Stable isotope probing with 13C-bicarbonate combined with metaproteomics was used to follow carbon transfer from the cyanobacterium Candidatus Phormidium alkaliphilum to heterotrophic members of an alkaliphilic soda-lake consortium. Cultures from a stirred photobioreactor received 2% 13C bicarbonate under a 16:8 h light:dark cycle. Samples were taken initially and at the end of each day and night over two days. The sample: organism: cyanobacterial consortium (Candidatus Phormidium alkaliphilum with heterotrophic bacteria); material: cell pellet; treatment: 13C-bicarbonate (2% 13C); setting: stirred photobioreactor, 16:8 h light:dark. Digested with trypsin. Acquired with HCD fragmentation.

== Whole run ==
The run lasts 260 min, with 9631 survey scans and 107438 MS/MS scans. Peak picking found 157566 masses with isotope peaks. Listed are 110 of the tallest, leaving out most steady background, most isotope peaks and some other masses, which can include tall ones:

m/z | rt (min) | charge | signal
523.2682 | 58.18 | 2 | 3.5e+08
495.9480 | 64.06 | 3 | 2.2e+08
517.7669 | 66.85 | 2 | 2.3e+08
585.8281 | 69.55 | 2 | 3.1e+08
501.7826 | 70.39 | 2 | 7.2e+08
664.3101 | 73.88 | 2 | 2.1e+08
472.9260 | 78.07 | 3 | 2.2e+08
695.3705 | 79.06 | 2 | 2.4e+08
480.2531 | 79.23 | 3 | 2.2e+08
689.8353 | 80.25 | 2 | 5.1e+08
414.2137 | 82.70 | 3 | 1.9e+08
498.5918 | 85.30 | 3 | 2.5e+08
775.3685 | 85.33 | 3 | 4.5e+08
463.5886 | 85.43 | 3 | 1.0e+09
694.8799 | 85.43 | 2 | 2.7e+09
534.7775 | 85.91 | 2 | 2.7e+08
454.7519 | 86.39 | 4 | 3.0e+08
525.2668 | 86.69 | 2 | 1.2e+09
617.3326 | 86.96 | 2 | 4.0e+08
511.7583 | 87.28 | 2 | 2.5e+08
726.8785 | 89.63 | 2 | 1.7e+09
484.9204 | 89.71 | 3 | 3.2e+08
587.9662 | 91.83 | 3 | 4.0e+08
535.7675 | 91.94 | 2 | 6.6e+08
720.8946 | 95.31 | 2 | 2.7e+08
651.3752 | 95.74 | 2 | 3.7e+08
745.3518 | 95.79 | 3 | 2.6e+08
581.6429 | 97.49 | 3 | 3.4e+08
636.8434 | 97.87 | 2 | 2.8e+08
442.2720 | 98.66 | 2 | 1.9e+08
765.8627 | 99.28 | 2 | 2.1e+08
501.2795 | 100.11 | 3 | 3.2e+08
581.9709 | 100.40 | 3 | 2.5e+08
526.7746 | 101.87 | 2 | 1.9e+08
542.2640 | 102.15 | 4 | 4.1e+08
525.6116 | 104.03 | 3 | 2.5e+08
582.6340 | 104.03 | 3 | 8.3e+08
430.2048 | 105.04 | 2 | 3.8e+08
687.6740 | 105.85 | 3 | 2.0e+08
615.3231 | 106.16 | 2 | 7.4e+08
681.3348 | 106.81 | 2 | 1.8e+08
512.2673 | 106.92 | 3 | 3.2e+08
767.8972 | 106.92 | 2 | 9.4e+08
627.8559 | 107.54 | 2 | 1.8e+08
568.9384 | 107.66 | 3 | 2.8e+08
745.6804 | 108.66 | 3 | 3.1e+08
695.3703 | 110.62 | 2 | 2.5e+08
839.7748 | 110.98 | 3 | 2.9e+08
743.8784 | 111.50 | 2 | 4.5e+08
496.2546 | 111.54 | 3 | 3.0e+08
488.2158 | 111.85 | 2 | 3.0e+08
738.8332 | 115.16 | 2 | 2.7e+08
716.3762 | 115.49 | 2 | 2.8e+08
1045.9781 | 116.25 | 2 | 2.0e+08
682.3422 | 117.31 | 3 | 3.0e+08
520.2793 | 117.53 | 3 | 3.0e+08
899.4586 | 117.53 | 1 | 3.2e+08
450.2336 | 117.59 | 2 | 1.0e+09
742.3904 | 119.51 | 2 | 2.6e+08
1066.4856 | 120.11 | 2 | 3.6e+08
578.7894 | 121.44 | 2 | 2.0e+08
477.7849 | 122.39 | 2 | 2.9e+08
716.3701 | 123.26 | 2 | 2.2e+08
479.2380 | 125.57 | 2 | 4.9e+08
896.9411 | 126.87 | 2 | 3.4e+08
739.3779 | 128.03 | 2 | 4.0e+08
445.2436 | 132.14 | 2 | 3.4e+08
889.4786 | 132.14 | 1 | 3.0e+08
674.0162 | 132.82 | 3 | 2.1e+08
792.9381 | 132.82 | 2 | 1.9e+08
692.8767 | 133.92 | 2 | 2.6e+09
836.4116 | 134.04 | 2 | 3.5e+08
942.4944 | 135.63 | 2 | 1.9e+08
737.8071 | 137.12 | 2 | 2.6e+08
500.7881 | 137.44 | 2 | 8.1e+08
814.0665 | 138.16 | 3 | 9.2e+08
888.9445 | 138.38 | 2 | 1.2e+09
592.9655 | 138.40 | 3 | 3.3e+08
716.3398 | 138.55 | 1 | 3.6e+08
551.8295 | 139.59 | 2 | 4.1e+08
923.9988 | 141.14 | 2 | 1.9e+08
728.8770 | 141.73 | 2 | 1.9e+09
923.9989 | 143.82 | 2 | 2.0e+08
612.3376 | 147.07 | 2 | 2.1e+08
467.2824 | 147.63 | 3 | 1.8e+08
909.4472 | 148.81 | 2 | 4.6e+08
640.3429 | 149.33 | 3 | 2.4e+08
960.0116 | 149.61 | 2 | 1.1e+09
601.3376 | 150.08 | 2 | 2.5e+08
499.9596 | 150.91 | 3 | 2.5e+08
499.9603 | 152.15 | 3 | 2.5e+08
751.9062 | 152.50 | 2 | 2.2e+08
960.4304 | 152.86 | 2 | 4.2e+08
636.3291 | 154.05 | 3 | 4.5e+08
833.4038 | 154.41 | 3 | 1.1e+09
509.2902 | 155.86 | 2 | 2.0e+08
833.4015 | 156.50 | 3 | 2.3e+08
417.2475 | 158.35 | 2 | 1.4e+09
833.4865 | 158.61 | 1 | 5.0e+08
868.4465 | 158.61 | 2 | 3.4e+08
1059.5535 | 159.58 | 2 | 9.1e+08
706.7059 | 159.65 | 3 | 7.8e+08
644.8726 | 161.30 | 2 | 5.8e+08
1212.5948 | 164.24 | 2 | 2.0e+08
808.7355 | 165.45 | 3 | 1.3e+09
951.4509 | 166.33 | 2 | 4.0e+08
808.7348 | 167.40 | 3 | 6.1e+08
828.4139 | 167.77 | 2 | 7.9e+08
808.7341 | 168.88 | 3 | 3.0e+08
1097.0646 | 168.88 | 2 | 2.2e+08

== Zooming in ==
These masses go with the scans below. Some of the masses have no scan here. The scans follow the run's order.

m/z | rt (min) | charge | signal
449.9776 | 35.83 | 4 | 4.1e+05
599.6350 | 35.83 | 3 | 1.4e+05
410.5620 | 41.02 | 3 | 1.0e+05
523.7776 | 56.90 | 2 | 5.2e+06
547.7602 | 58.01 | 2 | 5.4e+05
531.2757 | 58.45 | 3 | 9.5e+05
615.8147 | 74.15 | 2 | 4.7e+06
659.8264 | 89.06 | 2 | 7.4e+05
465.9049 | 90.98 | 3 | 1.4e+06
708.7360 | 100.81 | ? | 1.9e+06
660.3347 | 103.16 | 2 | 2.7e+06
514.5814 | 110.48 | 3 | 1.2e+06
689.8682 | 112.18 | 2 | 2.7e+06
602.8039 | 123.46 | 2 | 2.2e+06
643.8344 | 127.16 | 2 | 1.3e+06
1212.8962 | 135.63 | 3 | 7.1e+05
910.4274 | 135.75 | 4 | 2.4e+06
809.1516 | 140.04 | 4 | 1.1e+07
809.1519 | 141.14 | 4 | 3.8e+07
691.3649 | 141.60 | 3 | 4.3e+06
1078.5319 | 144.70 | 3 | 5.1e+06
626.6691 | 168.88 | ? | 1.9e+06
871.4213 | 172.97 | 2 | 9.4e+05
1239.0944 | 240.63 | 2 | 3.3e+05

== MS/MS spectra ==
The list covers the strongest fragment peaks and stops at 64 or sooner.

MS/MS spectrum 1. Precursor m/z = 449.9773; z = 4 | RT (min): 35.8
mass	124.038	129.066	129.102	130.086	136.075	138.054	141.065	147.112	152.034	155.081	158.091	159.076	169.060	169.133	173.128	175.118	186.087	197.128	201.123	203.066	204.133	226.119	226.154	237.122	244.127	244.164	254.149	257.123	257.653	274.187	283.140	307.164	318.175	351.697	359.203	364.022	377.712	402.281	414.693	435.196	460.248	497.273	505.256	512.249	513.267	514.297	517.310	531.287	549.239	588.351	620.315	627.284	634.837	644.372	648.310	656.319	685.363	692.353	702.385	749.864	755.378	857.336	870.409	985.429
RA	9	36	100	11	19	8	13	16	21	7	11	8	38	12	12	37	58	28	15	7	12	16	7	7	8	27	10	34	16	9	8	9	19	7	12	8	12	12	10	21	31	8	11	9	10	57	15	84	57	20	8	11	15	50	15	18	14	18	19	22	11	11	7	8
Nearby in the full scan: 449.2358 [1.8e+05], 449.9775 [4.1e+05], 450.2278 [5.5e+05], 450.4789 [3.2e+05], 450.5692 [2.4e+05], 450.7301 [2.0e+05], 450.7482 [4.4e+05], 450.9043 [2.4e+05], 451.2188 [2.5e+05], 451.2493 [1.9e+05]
Potential peptides:
- GQLDDSRPGNDKPVNGK (99%)
Assignments: y1 (147.112), y2 (204.133), y3 (318.175), y5 (514.297), y5²⁺ (257.653), y10²⁺ (513.267), y12²⁺ (634.837), y13²⁺ (692.353), y14²⁺ (749.864), b2 (186.087), y1-H2O (129.102), y1-NH3 (130.086), y5-NH3 (497.273), b2-NH3 (169.060), a2 (158.091)

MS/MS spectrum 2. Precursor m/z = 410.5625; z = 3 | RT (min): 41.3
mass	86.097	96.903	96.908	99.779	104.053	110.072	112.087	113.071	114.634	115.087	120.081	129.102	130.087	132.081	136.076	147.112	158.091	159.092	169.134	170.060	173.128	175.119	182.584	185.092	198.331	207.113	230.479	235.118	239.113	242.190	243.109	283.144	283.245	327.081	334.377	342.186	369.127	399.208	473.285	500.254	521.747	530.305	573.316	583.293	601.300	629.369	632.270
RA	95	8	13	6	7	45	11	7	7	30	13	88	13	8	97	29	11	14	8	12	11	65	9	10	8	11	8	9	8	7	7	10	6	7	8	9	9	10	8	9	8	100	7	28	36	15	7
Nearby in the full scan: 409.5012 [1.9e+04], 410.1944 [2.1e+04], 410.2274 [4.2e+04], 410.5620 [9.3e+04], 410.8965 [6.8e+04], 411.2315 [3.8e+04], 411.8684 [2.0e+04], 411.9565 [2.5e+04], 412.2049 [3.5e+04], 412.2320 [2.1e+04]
Potential peptides: none found

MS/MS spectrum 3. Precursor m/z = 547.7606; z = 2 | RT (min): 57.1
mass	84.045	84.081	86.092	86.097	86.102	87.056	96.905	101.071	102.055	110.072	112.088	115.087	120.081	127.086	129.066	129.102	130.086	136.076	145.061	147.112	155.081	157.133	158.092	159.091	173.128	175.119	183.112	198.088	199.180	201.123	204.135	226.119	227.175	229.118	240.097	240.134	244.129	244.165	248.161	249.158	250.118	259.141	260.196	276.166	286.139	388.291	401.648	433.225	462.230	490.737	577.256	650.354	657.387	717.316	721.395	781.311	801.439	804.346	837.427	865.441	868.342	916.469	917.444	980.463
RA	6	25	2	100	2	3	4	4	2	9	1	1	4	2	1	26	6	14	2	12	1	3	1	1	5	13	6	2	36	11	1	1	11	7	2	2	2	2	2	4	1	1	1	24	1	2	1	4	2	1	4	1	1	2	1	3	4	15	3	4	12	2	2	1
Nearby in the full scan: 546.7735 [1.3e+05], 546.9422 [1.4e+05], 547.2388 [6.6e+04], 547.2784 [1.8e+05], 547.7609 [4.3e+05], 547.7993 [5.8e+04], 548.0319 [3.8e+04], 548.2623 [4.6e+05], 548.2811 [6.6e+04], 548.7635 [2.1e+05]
Potential peptides:
- ILSGM(ox)DADTR (99%)
Assignments: y1 (175.119), y2 (276.166), y4 (462.230), y5 (577.256), y7 (781.311), y8 (868.342), b2 (227.175), y1-NH3 (158.092), y2-NH3 (259.141), y7-CH4SO (717.316), y8-CH4SO (804.346), a2 (199.180), internal SG (145.061), internal LS-CO (173.128), internal LS-H2O (183.112), internal LS (201.123), imm L/I (86.097), imm R-NH3 (112.088)

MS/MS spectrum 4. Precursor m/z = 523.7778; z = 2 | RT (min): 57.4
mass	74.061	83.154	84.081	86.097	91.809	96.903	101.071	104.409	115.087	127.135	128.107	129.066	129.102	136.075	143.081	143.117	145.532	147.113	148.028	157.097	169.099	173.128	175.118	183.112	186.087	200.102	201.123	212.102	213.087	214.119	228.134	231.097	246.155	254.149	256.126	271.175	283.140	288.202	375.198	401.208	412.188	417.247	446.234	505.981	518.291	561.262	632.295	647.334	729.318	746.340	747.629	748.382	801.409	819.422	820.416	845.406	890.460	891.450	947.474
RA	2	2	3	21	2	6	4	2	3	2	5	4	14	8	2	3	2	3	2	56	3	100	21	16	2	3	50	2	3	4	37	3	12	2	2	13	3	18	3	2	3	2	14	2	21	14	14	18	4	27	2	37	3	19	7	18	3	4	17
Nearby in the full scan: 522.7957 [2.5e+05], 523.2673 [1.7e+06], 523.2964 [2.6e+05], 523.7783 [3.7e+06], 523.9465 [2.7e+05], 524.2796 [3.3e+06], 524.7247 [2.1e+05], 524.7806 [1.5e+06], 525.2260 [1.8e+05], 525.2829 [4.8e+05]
Potential peptides:
- VGAATETELR (99%)
Assignments: y1 (175.118), y2 (288.202), y3 (417.247), y4 (518.291), y5 (647.334), y6 (748.382), y7 (819.422), y8 (890.460), y9 (947.474), b2 (157.097), b3 (228.134), y2-NH3 (271.175), y7-H2O (801.409), y7-H2O²⁺ (401.208), a2 (129.102), internal GA-CO (101.071), internal AA-CO (115.087), internal GA (129.066), internal AA (143.081), internal GAA (200.102), internal TE-H2O (213.087), internal TE (231.097), imm T (74.061), imm L/I (86.097)
Likely also present: SIVNADAEAR/2 at m/z 523.27, with b2 (201.123), y2 (246.155), y3 (375.198), y4 (446.234), y5 (561.262), y6 (632.295), y7 (746.340), y8 (845.406)

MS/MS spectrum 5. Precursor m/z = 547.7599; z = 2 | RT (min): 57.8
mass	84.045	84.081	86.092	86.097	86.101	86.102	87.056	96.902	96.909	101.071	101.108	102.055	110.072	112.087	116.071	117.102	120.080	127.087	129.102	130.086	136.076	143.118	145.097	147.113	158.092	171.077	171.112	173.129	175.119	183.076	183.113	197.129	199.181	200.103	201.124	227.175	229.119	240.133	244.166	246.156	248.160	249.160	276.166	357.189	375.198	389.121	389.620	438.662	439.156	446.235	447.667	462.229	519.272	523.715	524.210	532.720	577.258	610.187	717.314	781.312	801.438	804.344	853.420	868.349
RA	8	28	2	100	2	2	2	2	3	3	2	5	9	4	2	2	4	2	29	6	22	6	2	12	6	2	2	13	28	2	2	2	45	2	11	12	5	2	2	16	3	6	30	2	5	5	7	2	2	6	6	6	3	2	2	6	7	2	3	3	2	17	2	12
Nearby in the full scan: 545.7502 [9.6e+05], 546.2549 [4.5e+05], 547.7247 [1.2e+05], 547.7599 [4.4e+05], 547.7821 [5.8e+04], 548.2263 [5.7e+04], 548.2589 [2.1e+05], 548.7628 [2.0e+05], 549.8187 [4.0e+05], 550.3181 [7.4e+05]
The same precursor as scan 3. Shared peaks include scan 3's b2, y1, y2, y4, y5, y7 and y8.
Potential peptides:
- ILSGM(ox)DADTR (99%)
Assignments: y1 (175.119), y2 (276.166), y4 (462.229), y5 (577.258), y7 (781.312), y8 (868.349), b2 (227.175), y1-NH3 (158.092), y7-CH4SO (717.314), y8-CH4SO (804.344), a2 (199.181), internal LS-CO (173.129), internal LS-H2O (183.113), internal LS (201.124), imm L/I (86.097), imm R-NH3 (112.087)

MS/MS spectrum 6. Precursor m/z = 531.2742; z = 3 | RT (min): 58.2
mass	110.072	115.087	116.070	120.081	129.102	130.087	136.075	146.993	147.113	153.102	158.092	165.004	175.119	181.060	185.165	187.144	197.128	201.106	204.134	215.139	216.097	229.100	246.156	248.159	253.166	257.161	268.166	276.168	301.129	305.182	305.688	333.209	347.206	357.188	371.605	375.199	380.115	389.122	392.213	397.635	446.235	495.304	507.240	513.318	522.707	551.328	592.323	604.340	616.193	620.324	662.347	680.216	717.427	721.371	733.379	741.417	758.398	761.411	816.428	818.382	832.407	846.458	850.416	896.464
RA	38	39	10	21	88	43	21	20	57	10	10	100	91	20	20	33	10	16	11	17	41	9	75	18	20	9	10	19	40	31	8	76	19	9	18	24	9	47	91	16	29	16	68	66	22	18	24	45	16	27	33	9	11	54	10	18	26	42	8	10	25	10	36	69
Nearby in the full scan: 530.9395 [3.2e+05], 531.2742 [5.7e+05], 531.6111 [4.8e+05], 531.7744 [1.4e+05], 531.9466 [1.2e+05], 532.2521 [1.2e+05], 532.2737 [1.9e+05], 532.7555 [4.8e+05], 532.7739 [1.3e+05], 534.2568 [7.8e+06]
Potential peptides:
- LRKDPMETIDSGTK via the M+1 peak (90%)
Assignments: y1 (147.113), y2 (248.159), y3 (305.182), y4 (392.213), y5 (507.240), y6 (620.324), y7 (721.371), y8 (850.416), b4 (513.318), b4²⁺ (257.161), b5²⁺ (305.688), y1-H2O (129.102), y1-NH3 (130.087), y2-NH3²⁺ (116.070), y8-H2O (832.407), b2-NH3 (253.166), b4-H2O (495.304)

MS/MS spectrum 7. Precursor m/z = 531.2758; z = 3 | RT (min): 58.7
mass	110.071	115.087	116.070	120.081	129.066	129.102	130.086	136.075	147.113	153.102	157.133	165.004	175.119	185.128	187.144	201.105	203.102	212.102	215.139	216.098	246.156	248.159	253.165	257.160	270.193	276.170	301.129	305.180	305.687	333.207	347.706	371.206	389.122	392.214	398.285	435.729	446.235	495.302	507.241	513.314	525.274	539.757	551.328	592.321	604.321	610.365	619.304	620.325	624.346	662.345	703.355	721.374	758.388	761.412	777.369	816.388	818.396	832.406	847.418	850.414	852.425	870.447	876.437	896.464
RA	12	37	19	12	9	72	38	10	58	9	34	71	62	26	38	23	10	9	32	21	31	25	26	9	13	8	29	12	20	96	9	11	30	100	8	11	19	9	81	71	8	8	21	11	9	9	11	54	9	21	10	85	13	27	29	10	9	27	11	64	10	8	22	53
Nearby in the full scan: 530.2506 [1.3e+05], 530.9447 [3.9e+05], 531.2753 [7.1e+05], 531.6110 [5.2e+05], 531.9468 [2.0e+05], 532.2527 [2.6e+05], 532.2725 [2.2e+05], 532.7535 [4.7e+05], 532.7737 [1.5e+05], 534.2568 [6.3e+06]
Potential peptides:
- LRKDPMETIDSGTK via the M+1 peak (99%)
Assignments: y1 (147.113), y2 (248.159), y3 (305.180), y4 (392.214), y5 (507.241), y6 (620.325), y7 (721.374), y8 (850.414), y10²⁺ (539.757), b2 (270.193), b3 (398.285), b4 (513.314), b4²⁺ (257.160), b5 (610.365), b5²⁺ (305.687), b6²⁺ (371.206), b7 (870.447), b7²⁺ (435.729), y1-H2O (129.102), y1-NH3 (130.086), y2-NH3²⁺ (116.070), y7-H2O (703.355), y8-H2O (832.406), b2-NH3 (253.165), b4-H2O (495.302), precursor-NH3³⁺ (525.274), internal TI-CO (187.144), internal TI (215.139)

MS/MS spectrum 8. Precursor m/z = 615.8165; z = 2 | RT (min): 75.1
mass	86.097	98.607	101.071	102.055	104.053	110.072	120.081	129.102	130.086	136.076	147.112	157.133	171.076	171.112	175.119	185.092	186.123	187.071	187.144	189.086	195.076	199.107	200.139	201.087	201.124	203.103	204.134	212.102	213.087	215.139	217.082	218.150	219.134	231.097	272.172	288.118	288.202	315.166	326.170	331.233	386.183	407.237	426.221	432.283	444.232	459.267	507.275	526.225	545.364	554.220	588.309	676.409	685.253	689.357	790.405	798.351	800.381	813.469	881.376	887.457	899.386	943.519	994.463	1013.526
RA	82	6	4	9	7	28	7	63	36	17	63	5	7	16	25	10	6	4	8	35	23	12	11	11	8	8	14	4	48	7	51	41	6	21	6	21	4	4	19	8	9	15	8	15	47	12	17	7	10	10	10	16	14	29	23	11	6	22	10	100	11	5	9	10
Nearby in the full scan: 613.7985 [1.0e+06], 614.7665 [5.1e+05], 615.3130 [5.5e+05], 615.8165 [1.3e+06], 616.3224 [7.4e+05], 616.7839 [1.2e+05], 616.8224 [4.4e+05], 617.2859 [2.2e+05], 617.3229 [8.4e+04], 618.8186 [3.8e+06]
Potential peptides:
- ETLPTTENVAR (90%)
Assignments: y1 (175.119), y4 (459.267), y5 (588.309), y6 (689.357), y7 (790.405), y8 (887.457), y8²⁺ (444.232), b2 (231.097), b2-H2O (213.087), b3-H2O (326.170), a1 (102.055), a2 (203.103), imm L/I (86.097)
Likely also present: SEAEHMITLAK/2 at m/z 615.31, with y1 (147.112), b2 (217.082), y2 (218.150), b3 (288.118), y3 (331.233), y4 (432.283), y5 (545.364), b5 (554.220), y6 (676.409), y7 (813.469), b8 (899.386)

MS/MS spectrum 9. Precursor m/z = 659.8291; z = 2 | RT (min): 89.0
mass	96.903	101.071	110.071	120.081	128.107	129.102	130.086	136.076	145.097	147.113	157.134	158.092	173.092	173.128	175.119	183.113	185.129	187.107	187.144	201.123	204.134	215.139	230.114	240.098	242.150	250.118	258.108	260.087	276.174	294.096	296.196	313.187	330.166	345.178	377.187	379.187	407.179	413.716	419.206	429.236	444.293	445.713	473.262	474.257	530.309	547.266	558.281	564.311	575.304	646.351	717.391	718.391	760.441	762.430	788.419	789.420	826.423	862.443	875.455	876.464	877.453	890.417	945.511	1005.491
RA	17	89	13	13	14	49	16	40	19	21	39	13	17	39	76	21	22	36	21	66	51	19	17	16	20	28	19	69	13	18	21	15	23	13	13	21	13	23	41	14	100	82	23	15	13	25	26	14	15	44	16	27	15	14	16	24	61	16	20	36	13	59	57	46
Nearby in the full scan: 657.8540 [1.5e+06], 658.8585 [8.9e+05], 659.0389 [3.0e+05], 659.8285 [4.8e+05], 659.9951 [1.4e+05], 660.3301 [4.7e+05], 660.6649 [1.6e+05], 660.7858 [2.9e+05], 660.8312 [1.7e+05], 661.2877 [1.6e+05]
Potential peptides:
- VTLDPM(ox)VQPM(ox)R (98%)
Assignments: y1 (175.119), y3 (419.206), y4 (547.266), y7 (890.417), y7²⁺ (445.713), b2 (201.123), b4 (429.236), y1-NH3 (158.092), y7-CH4SO (826.423), y7-CH4SO²⁺ (413.716), b2-H2O (183.113), b3-H2O (296.196), a2 (173.128), internal TLD (330.166), imm Q (101.071)

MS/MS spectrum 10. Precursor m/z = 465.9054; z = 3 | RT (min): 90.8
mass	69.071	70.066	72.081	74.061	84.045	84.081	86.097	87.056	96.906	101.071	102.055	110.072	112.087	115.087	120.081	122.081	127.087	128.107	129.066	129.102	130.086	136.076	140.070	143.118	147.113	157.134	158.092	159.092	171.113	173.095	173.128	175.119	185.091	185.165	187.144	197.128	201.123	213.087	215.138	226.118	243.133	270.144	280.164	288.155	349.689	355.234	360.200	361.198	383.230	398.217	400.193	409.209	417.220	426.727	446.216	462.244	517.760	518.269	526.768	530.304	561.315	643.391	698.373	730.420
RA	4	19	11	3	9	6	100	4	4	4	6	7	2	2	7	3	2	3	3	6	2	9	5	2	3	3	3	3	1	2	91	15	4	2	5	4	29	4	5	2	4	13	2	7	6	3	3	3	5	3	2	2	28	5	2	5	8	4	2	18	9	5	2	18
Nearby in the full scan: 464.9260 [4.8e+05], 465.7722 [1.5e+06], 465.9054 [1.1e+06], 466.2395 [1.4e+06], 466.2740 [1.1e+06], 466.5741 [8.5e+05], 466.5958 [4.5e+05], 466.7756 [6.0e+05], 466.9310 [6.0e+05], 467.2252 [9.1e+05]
Potential peptides:
- ETIEAGPHSIWR (99%)
Assignments: y1 (175.119), y2 (361.198), y4 (561.315), y5 (698.373), y5²⁺ (349.689), y6²⁺ (398.217), y7²⁺ (426.727), y8²⁺ (462.244), y9²⁺ (526.768), y1-NH3 (158.092), y9-H2O²⁺ (517.760), b2-H2O (213.087), a1 (102.055), internal AGP (226.118), imm P (70.066), imm T (74.061), imm E-H2O (84.045), imm L/I (86.097), imm H (110.072), imm R-NH3 (112.087), imm W (159.092)
Likely also present: SISLIGGQR/2 at m/z 465.77, with b2 (201.123), b3 (288.155), y3 (360.200), y4 (417.220), y5 (530.304), y6 (643.391), y7 (730.420)

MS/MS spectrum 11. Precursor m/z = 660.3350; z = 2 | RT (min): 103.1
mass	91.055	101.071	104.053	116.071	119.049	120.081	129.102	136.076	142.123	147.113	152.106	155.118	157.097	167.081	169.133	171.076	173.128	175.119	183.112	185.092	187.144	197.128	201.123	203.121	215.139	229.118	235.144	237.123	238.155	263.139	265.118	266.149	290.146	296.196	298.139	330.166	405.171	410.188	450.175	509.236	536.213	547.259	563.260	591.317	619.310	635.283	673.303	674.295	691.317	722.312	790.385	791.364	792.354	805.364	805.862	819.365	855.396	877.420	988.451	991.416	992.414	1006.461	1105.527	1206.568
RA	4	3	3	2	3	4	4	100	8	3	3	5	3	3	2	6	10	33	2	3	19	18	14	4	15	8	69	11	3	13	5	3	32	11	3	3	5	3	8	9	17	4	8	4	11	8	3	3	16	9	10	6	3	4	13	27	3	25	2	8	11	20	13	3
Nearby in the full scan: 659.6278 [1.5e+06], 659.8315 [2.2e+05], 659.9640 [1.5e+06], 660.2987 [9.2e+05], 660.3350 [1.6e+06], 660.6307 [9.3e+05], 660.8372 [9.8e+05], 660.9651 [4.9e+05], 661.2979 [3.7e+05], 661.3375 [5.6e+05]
Potential peptides:
- ITVESVQIC(cam)DR (99%)
Assignments: y1 (175.119), y2 (290.146), y3 (450.175), y4 (563.260), y5 (691.317), y6 (790.385), y7 (877.420), y8 (1006.461), y9 (1105.527), y10 (1206.568), b2 (215.139), y5-H2O (673.303), y5-NH3 (674.295), y8-H2O (988.451), b2-H2O (197.128), b3-H2O (296.196), a2 (187.144), internal TVE (330.166), imm Q (101.071)

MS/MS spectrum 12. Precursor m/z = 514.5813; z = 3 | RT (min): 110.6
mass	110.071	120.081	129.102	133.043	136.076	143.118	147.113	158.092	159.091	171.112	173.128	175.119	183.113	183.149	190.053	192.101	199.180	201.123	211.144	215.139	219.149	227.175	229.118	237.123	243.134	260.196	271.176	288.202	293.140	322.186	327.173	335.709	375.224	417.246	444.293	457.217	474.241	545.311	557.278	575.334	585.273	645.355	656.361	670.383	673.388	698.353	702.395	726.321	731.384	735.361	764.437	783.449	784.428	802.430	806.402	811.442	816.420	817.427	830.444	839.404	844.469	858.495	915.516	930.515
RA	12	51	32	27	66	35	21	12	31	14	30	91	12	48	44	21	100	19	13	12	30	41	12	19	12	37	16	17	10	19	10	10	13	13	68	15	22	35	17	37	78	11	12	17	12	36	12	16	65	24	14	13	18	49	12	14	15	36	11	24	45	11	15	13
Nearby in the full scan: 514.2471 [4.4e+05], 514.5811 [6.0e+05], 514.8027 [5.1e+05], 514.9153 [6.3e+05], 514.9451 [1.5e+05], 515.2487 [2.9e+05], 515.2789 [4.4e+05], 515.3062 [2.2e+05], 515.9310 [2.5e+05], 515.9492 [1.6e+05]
Potential peptides:
- FVNSGTEAC(cam)MGVLR via the M+1 peak (90%)
Assignments: y1 (175.119), y2 (288.202), y4 (444.293), y5 (575.334), y6 (735.361), y7 (806.402), y1-NH3 (158.092), y2-NH3 (271.176), a2 (219.149), imm F (120.081), imm C(cam) (133.043)

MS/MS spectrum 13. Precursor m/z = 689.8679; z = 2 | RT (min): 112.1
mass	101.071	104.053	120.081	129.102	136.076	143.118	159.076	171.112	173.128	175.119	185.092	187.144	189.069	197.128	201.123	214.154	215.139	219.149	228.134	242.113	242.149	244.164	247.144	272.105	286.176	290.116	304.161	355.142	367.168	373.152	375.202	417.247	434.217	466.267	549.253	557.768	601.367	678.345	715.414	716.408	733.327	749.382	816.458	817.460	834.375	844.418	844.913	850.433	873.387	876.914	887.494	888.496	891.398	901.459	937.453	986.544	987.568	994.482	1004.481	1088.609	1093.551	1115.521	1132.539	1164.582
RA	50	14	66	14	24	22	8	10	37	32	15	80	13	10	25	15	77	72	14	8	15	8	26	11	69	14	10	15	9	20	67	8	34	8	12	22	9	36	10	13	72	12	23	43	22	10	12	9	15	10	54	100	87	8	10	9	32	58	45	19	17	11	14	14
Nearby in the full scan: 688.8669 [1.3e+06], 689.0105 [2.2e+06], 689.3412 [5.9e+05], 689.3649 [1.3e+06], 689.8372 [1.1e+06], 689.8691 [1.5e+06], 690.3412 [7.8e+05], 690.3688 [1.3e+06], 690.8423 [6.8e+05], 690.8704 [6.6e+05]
Potential peptides:
- TLAVGSTAPDFTAK (90%)
Assignments: y4 (466.267), y6 (678.345), y7 (749.382), y8 (850.433), y9 (937.453), y10 (994.482), y11 (1093.551), y12 (1164.582), b2 (215.139), b3 (286.176), y1-H2O (129.102), y2-NH3 (201.123), b2-H2O (197.128), a2 (187.144), internal AVG (228.134), imm F (120.081)
Likely also present: MGTTVATNALLER/2 at m/z 688.86, with y1 (175.119), b2 (189.069), b3 (290.116), y2 (304.161), y3 (417.247), y5 (601.367), y6 (715.414), y7 (816.458), y8 (887.494)

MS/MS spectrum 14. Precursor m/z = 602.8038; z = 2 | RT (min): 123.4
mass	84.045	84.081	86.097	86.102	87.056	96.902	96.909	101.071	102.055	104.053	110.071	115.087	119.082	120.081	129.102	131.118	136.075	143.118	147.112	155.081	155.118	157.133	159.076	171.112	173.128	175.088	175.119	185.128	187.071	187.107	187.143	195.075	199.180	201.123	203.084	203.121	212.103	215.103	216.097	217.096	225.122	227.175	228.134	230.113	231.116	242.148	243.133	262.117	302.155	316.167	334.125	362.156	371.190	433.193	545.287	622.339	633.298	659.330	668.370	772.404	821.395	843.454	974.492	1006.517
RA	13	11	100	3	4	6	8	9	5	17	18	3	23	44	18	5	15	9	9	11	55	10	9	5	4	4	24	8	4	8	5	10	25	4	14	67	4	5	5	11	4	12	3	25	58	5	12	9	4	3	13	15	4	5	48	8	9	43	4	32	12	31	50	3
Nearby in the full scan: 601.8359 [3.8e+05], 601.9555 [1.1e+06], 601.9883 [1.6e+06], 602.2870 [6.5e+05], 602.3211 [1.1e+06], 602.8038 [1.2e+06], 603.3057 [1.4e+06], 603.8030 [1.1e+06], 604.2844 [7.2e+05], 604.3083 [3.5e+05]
Potential peptides:
- VMMAINPAAMR (99%)
Assignments: y1 (175.119), y5 (545.287), y6 (659.330), y8 (843.454), y9 (974.492), b2 (231.116), b3 (362.156), b4 (433.193), a2 (203.121), internal AI-CO (157.133), internal MA-CO (175.088), internal AI (185.128), internal MA (203.084), internal NP (212.103), internal IN (228.134), internal MAI (316.167), internal MMA (334.125), imm L/I (86.097), imm N (87.056), imm M (104.053)

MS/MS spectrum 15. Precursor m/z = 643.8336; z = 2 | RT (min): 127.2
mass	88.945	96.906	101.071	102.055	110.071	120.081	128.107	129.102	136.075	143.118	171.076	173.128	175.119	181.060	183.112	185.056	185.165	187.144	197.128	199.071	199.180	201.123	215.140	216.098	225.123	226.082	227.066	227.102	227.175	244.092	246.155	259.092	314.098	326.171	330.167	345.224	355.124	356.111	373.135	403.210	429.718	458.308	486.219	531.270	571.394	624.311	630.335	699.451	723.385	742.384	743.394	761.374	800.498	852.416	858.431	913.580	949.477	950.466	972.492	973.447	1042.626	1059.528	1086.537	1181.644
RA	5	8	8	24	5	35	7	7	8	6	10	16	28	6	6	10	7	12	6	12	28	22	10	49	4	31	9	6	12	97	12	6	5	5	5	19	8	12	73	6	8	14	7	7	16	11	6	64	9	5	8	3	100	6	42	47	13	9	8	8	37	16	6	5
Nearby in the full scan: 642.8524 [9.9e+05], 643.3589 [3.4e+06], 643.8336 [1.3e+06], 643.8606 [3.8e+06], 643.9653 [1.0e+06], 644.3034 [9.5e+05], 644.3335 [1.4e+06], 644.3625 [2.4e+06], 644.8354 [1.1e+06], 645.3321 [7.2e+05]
Relative to scan 9, this peptide measures about 31.99 Da lighter. Recurring here: that scan's b2 and y1. Shifted by that mass, divided by the ion's charge: scan 9's y7 to 858.431, y7²⁺ to 429.718.
Potential peptides:
- VTLDPMVQPMR (90%)
Assignments: y1 (175.119), y3 (403.210), y4 (531.270), y5 (630.335), y6 (761.374), y7 (858.431), y7²⁺ (429.718), y8 (973.447), y9 (1086.537), b2 (201.123), b2-H2O (183.112), a2 (173.128), imm Q (101.071)

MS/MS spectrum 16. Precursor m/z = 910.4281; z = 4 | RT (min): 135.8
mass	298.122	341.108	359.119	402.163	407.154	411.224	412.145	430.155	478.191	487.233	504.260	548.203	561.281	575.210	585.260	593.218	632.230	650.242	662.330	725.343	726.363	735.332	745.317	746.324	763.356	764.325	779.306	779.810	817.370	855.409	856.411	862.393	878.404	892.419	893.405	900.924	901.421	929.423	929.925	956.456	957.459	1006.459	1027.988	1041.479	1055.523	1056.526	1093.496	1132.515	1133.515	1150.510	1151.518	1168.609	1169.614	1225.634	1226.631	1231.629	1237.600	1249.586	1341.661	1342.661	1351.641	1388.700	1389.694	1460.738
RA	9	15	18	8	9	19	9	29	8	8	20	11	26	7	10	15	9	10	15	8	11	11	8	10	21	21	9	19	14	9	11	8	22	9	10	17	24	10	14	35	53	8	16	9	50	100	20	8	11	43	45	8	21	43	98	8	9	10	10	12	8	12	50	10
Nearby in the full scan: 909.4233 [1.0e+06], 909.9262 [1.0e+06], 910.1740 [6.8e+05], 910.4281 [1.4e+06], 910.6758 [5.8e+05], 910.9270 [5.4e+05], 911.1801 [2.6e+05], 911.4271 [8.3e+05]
Potential peptides:
- MVGQAC(cam)GLPGVRPGTSC(cam)EPVMTTVGSQDTTGPMTR via the M+3 peak (90%)
Assignments: y4 (504.260), y5 (561.281), y6 (662.330), y8 (878.404), y9 (1006.459), y10 (1093.496), y11 (1150.510), y12 (1249.586), b5 (487.233), b8 (817.370), b18²⁺ (929.423), y11-H2O (1132.515), internal PGTSC(cam)E (632.230), b18²⁺+i (929.925), y11-H2O+i (1133.515), y11+i (1151.518)

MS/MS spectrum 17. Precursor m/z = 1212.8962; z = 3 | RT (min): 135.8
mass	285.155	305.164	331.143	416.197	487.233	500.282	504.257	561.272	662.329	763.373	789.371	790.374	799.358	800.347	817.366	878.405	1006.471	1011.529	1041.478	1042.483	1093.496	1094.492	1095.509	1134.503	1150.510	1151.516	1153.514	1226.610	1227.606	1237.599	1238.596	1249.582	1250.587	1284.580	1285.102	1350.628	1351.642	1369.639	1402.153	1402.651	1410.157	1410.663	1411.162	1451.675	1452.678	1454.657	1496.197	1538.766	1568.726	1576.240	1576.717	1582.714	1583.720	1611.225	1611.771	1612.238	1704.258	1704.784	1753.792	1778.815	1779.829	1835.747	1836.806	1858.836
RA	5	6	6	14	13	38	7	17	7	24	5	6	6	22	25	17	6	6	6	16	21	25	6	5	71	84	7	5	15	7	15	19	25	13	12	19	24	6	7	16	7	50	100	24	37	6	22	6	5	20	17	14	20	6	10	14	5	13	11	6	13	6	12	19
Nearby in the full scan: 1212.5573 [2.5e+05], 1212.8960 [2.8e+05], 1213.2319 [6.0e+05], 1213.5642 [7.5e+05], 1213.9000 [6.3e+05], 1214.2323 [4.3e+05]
Potential peptides:
- MVGQAC(cam)GLPGVRPGTSC(cam)EPVMTTVGSQDTTGPMTR via the M+1 peak (65%)
- MVGQAC(cam)GLPGVR(cit)PGTSC(cam)EPVMTTVGSQDTTGPMTR (5%)
- something else (30%)
The extra dalton could be deamidation or an isotope peak.
Assignments under the best match: y4 (504.257), y5 (561.272), y6 (662.329), y7 (763.373), y8 (878.405), y9 (1006.471), y10 (1093.496), y11 (1150.510), y12 (1249.582), y13 (1350.628), y14 (1451.675), y15 (1582.714), y17 (1778.815), y27²⁺ (1410.157), b4 (416.197), b5 (487.233), b8 (817.366), b12 (1226.610), b8-H2O (799.358), b8-NH3 (800.347), a8 (789.371), internal VGQ (285.155), internal C(cam)GL (331.143), a8+i (790.374), y10+i (1094.492), y11+i (1151.516), b12+i (1227.606), y12+i (1250.587), y13+i (1351.642), y27²⁺+i (1410.663), y27²⁺+2i (1411.162), y14+i (1452.678), y15+i (1583.720), y17+i (1779.829)

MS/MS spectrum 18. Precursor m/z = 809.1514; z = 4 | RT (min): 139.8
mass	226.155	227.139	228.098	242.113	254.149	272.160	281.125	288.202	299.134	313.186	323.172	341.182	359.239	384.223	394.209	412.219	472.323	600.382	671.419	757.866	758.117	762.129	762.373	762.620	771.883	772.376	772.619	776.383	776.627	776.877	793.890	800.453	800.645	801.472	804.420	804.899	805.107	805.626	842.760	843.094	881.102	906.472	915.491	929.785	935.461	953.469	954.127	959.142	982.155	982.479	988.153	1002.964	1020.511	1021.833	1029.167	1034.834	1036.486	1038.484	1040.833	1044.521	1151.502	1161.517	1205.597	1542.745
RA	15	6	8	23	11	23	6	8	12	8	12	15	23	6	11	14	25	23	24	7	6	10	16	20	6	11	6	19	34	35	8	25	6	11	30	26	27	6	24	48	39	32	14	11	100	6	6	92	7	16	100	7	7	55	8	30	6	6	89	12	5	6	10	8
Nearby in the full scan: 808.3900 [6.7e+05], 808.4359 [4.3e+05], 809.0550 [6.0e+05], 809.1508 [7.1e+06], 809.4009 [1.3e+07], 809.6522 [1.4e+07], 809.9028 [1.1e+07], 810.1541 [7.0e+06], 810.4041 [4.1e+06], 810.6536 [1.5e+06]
Potential peptides:
- LGTSAYDDINRVELRPN(deam)WTEDDAQIAIR via the M+1 peak (30%)
- LGTSAYDDIN(deam)RVELRPNWTEDDAQIAIR via the M+1 peak (25%)
- something else (45%)
Assignments under the best match: y2 (288.202), y3 (359.239), y4 (472.323), y5 (600.382), y6 (671.419), b3 (272.160), b3-H2O (254.149), b4-H2O (341.182), b5-H2O (412.219)

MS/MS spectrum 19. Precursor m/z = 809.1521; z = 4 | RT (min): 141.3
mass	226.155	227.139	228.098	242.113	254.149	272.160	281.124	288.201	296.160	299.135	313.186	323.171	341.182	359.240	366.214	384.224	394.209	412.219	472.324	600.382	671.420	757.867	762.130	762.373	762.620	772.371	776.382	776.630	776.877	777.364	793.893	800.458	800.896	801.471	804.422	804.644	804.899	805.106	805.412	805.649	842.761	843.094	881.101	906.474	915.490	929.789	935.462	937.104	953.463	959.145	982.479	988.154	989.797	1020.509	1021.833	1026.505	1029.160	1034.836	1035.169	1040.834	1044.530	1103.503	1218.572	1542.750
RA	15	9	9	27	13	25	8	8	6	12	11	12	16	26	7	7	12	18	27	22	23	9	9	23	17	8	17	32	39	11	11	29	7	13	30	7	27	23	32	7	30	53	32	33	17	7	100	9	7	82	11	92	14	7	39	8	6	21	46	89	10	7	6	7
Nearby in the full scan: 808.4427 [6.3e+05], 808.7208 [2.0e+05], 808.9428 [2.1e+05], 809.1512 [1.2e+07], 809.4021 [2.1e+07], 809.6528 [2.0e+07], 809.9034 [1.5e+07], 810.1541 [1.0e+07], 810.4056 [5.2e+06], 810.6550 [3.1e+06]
Potential peptides:
- LGTSAYDDINRVELRPN(deam)WTEDDAQIAIR via the M+1 peak (30%)
- LGTSAYDDIN(deam)RVELRPNWTEDDAQIAIR via the M+1 peak (25%)
- something else (45%)
Assignments under the best match: y2 (288.201), y3 (359.240), y4 (472.324), y5 (600.382), y6 (671.420), b3 (272.160), b3-H2O (254.149), b4-H2O (341.182), b5-H2O (412.219), precursor-NH3⁴⁺ (804.644), precursor-NH3⁴⁺+i (804.899)

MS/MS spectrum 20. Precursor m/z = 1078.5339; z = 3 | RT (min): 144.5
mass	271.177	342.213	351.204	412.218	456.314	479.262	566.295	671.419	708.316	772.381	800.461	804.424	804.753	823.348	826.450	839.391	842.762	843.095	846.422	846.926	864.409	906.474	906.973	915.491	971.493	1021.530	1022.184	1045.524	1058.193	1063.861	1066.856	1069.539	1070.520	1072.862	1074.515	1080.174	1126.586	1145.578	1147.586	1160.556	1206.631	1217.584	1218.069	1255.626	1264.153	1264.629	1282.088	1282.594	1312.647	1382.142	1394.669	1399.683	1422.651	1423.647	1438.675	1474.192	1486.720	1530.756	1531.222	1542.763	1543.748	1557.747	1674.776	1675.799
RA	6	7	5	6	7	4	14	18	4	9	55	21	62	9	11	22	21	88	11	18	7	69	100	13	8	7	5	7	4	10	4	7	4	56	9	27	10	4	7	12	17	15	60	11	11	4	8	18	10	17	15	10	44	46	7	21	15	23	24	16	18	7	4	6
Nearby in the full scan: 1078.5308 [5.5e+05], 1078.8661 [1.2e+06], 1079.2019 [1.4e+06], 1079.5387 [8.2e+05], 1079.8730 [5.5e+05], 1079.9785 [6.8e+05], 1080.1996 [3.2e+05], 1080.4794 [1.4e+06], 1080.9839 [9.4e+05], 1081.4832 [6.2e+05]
Potential peptides:
- LGTSAYDDIN(deam)RVELRPNWTEDDAQIAIR via the M+1 peak (30%)
- LGTSAYDDINRVELRPN(deam)WTEDDAQIAIR via the M+1 peak (20%)
- LGTSAYDDINRVELRPNWTEDDAQIAIR via the M+2 peak (5%)
- something else (45%)
The extra dalton could be deamidation or an isotope peak.
Assignments under the best match: y6 (671.419), y10²⁺ (566.295), b7 (708.316), b8 (823.348), y2-NH3 (271.177), y3-NH3 (342.213), b5-H2O (412.218), b14-H2O (1530.756)

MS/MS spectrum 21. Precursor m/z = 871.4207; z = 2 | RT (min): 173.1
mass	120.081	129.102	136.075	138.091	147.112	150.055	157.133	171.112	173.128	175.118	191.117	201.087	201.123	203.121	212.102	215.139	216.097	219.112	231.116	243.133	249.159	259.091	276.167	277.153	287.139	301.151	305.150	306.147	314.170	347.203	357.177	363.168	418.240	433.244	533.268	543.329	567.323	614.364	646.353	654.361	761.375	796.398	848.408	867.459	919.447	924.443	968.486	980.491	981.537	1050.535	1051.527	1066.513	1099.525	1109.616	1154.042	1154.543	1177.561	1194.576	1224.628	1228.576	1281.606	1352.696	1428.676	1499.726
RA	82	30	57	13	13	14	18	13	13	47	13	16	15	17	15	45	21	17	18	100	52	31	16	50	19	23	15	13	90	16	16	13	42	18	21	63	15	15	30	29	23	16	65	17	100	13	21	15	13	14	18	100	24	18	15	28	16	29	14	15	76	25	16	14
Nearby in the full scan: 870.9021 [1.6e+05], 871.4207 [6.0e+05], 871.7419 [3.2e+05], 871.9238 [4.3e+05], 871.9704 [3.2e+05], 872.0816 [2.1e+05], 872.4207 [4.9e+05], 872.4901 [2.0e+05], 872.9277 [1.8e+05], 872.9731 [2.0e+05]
Potential peptides:
- LEAFSQFASDLDAATR (99%)
Assignments: y1 (175.118), y2 (276.167), y3 (347.203), y4 (418.240), y5 (533.268), y6 (646.353), y7 (761.375), y8 (848.408), y9 (919.447), y10 (1066.513), y11 (1194.576), y12 (1281.606), y13 (1428.676), b2 (243.133), b3 (314.170), a2 (215.139), internal AF-CO (191.117), internal EA (201.087), internal SQ (216.097), internal AF (219.112), internal AFS (306.147), internal FSQ (363.168), imm F (120.081)

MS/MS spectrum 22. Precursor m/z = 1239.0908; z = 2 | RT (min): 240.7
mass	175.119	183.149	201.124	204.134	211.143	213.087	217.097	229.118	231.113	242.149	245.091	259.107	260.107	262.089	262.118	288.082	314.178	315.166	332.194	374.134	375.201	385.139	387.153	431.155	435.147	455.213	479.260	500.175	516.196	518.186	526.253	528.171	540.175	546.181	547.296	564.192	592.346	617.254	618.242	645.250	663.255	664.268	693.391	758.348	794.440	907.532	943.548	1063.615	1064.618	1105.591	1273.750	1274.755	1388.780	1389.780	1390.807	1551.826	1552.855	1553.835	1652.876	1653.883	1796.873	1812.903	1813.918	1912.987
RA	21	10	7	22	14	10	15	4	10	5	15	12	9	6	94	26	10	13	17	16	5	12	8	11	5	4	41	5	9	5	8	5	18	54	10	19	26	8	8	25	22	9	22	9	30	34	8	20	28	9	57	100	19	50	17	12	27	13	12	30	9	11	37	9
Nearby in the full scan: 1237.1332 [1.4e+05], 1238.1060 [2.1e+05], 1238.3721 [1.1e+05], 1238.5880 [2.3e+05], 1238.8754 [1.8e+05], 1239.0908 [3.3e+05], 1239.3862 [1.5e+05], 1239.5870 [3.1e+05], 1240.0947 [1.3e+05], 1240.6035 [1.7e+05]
Potential peptides:
- EFDGDVC(cam)TYDPLGVLTTLFQGK via the M+2 peak (99%)
Assignments: y2 (204.134), y3 (332.194), y4 (479.260), y5 (592.346), y6 (693.391), y7 (794.440), y8 (907.532), y10 (1063.615), y12 (1273.750), y13 (1388.780), y14 (1551.826), y15 (1652.876), y16 (1812.903), b5 (564.192), b6 (663.255), y3-NH3 (315.166), b2-H2O (259.107), b3-H2O (374.134), b4-H2O (431.155), b5-H2O (546.181), b6-H2O (645.250), internal PL-CO (183.149), internal PL (211.143), internal DP (213.087), internal VC(cam) (260.107), internal DGD (288.082), internal DGDV (387.153), internal FDGD (435.147), internal C(cam)TYD (540.175), y10+i (1064.618), y12+i (1274.755), y13+i (1389.780), y15+i (1653.883), y16+i (1813.918)

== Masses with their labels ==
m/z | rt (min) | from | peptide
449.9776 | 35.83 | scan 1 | GQLDDSRPGNDKPVNGK
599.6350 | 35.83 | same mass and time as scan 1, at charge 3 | GQLDDSRPGNDKPVNGK
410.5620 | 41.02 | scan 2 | unlabelled
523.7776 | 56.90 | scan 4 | VGAATETELR
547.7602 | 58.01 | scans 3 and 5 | ILSGM(ox)DADTR
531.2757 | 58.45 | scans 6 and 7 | LRKDPMETIDSGTK via the M+1 peak
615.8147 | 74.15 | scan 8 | ETLPTTENVAR
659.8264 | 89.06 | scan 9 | VTLDPM(ox)VQPM(ox)R
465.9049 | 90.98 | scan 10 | ETIEAGPHSIWR
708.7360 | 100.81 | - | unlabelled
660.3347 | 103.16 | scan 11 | ITVESVQIC(cam)DR
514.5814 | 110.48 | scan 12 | FVNSGTEAC(cam)MGVLR via the M+1 peak
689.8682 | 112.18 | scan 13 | TLAVGSTAPDFTAK
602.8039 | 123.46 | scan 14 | VMMAINPAAMR
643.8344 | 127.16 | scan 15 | VTLDPMVQPMR
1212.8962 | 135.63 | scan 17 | MVGQAC(cam)GLPGVRPGTSC(cam)EPVMTTVGSQDTTGPMTR via the M+1 peak (uncertain)
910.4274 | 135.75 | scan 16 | MVGQAC(cam)GLPGVRPGTSC(cam)EPVMTTVGSQDTTGPMTR via the M+3 peak
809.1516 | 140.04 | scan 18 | LGTSAYDDINRVELRPN(deam)WTEDDAQIAIR via the M+1 peak (only a guess)
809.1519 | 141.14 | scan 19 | LGTSAYDDINRVELRPN(deam)WTEDDAQIAIR via the M+1 peak (only a guess)
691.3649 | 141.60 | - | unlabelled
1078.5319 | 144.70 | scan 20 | LGTSAYDDIN(deam)RVELRPNWTEDDAQIAIR via the M+1 peak (only a guess)
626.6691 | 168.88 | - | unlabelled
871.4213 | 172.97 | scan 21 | LEAFSQFASDLDAATR
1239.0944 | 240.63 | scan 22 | EFDGDVC(cam)TYDPLGVLTTLFQGK via the M+2 peak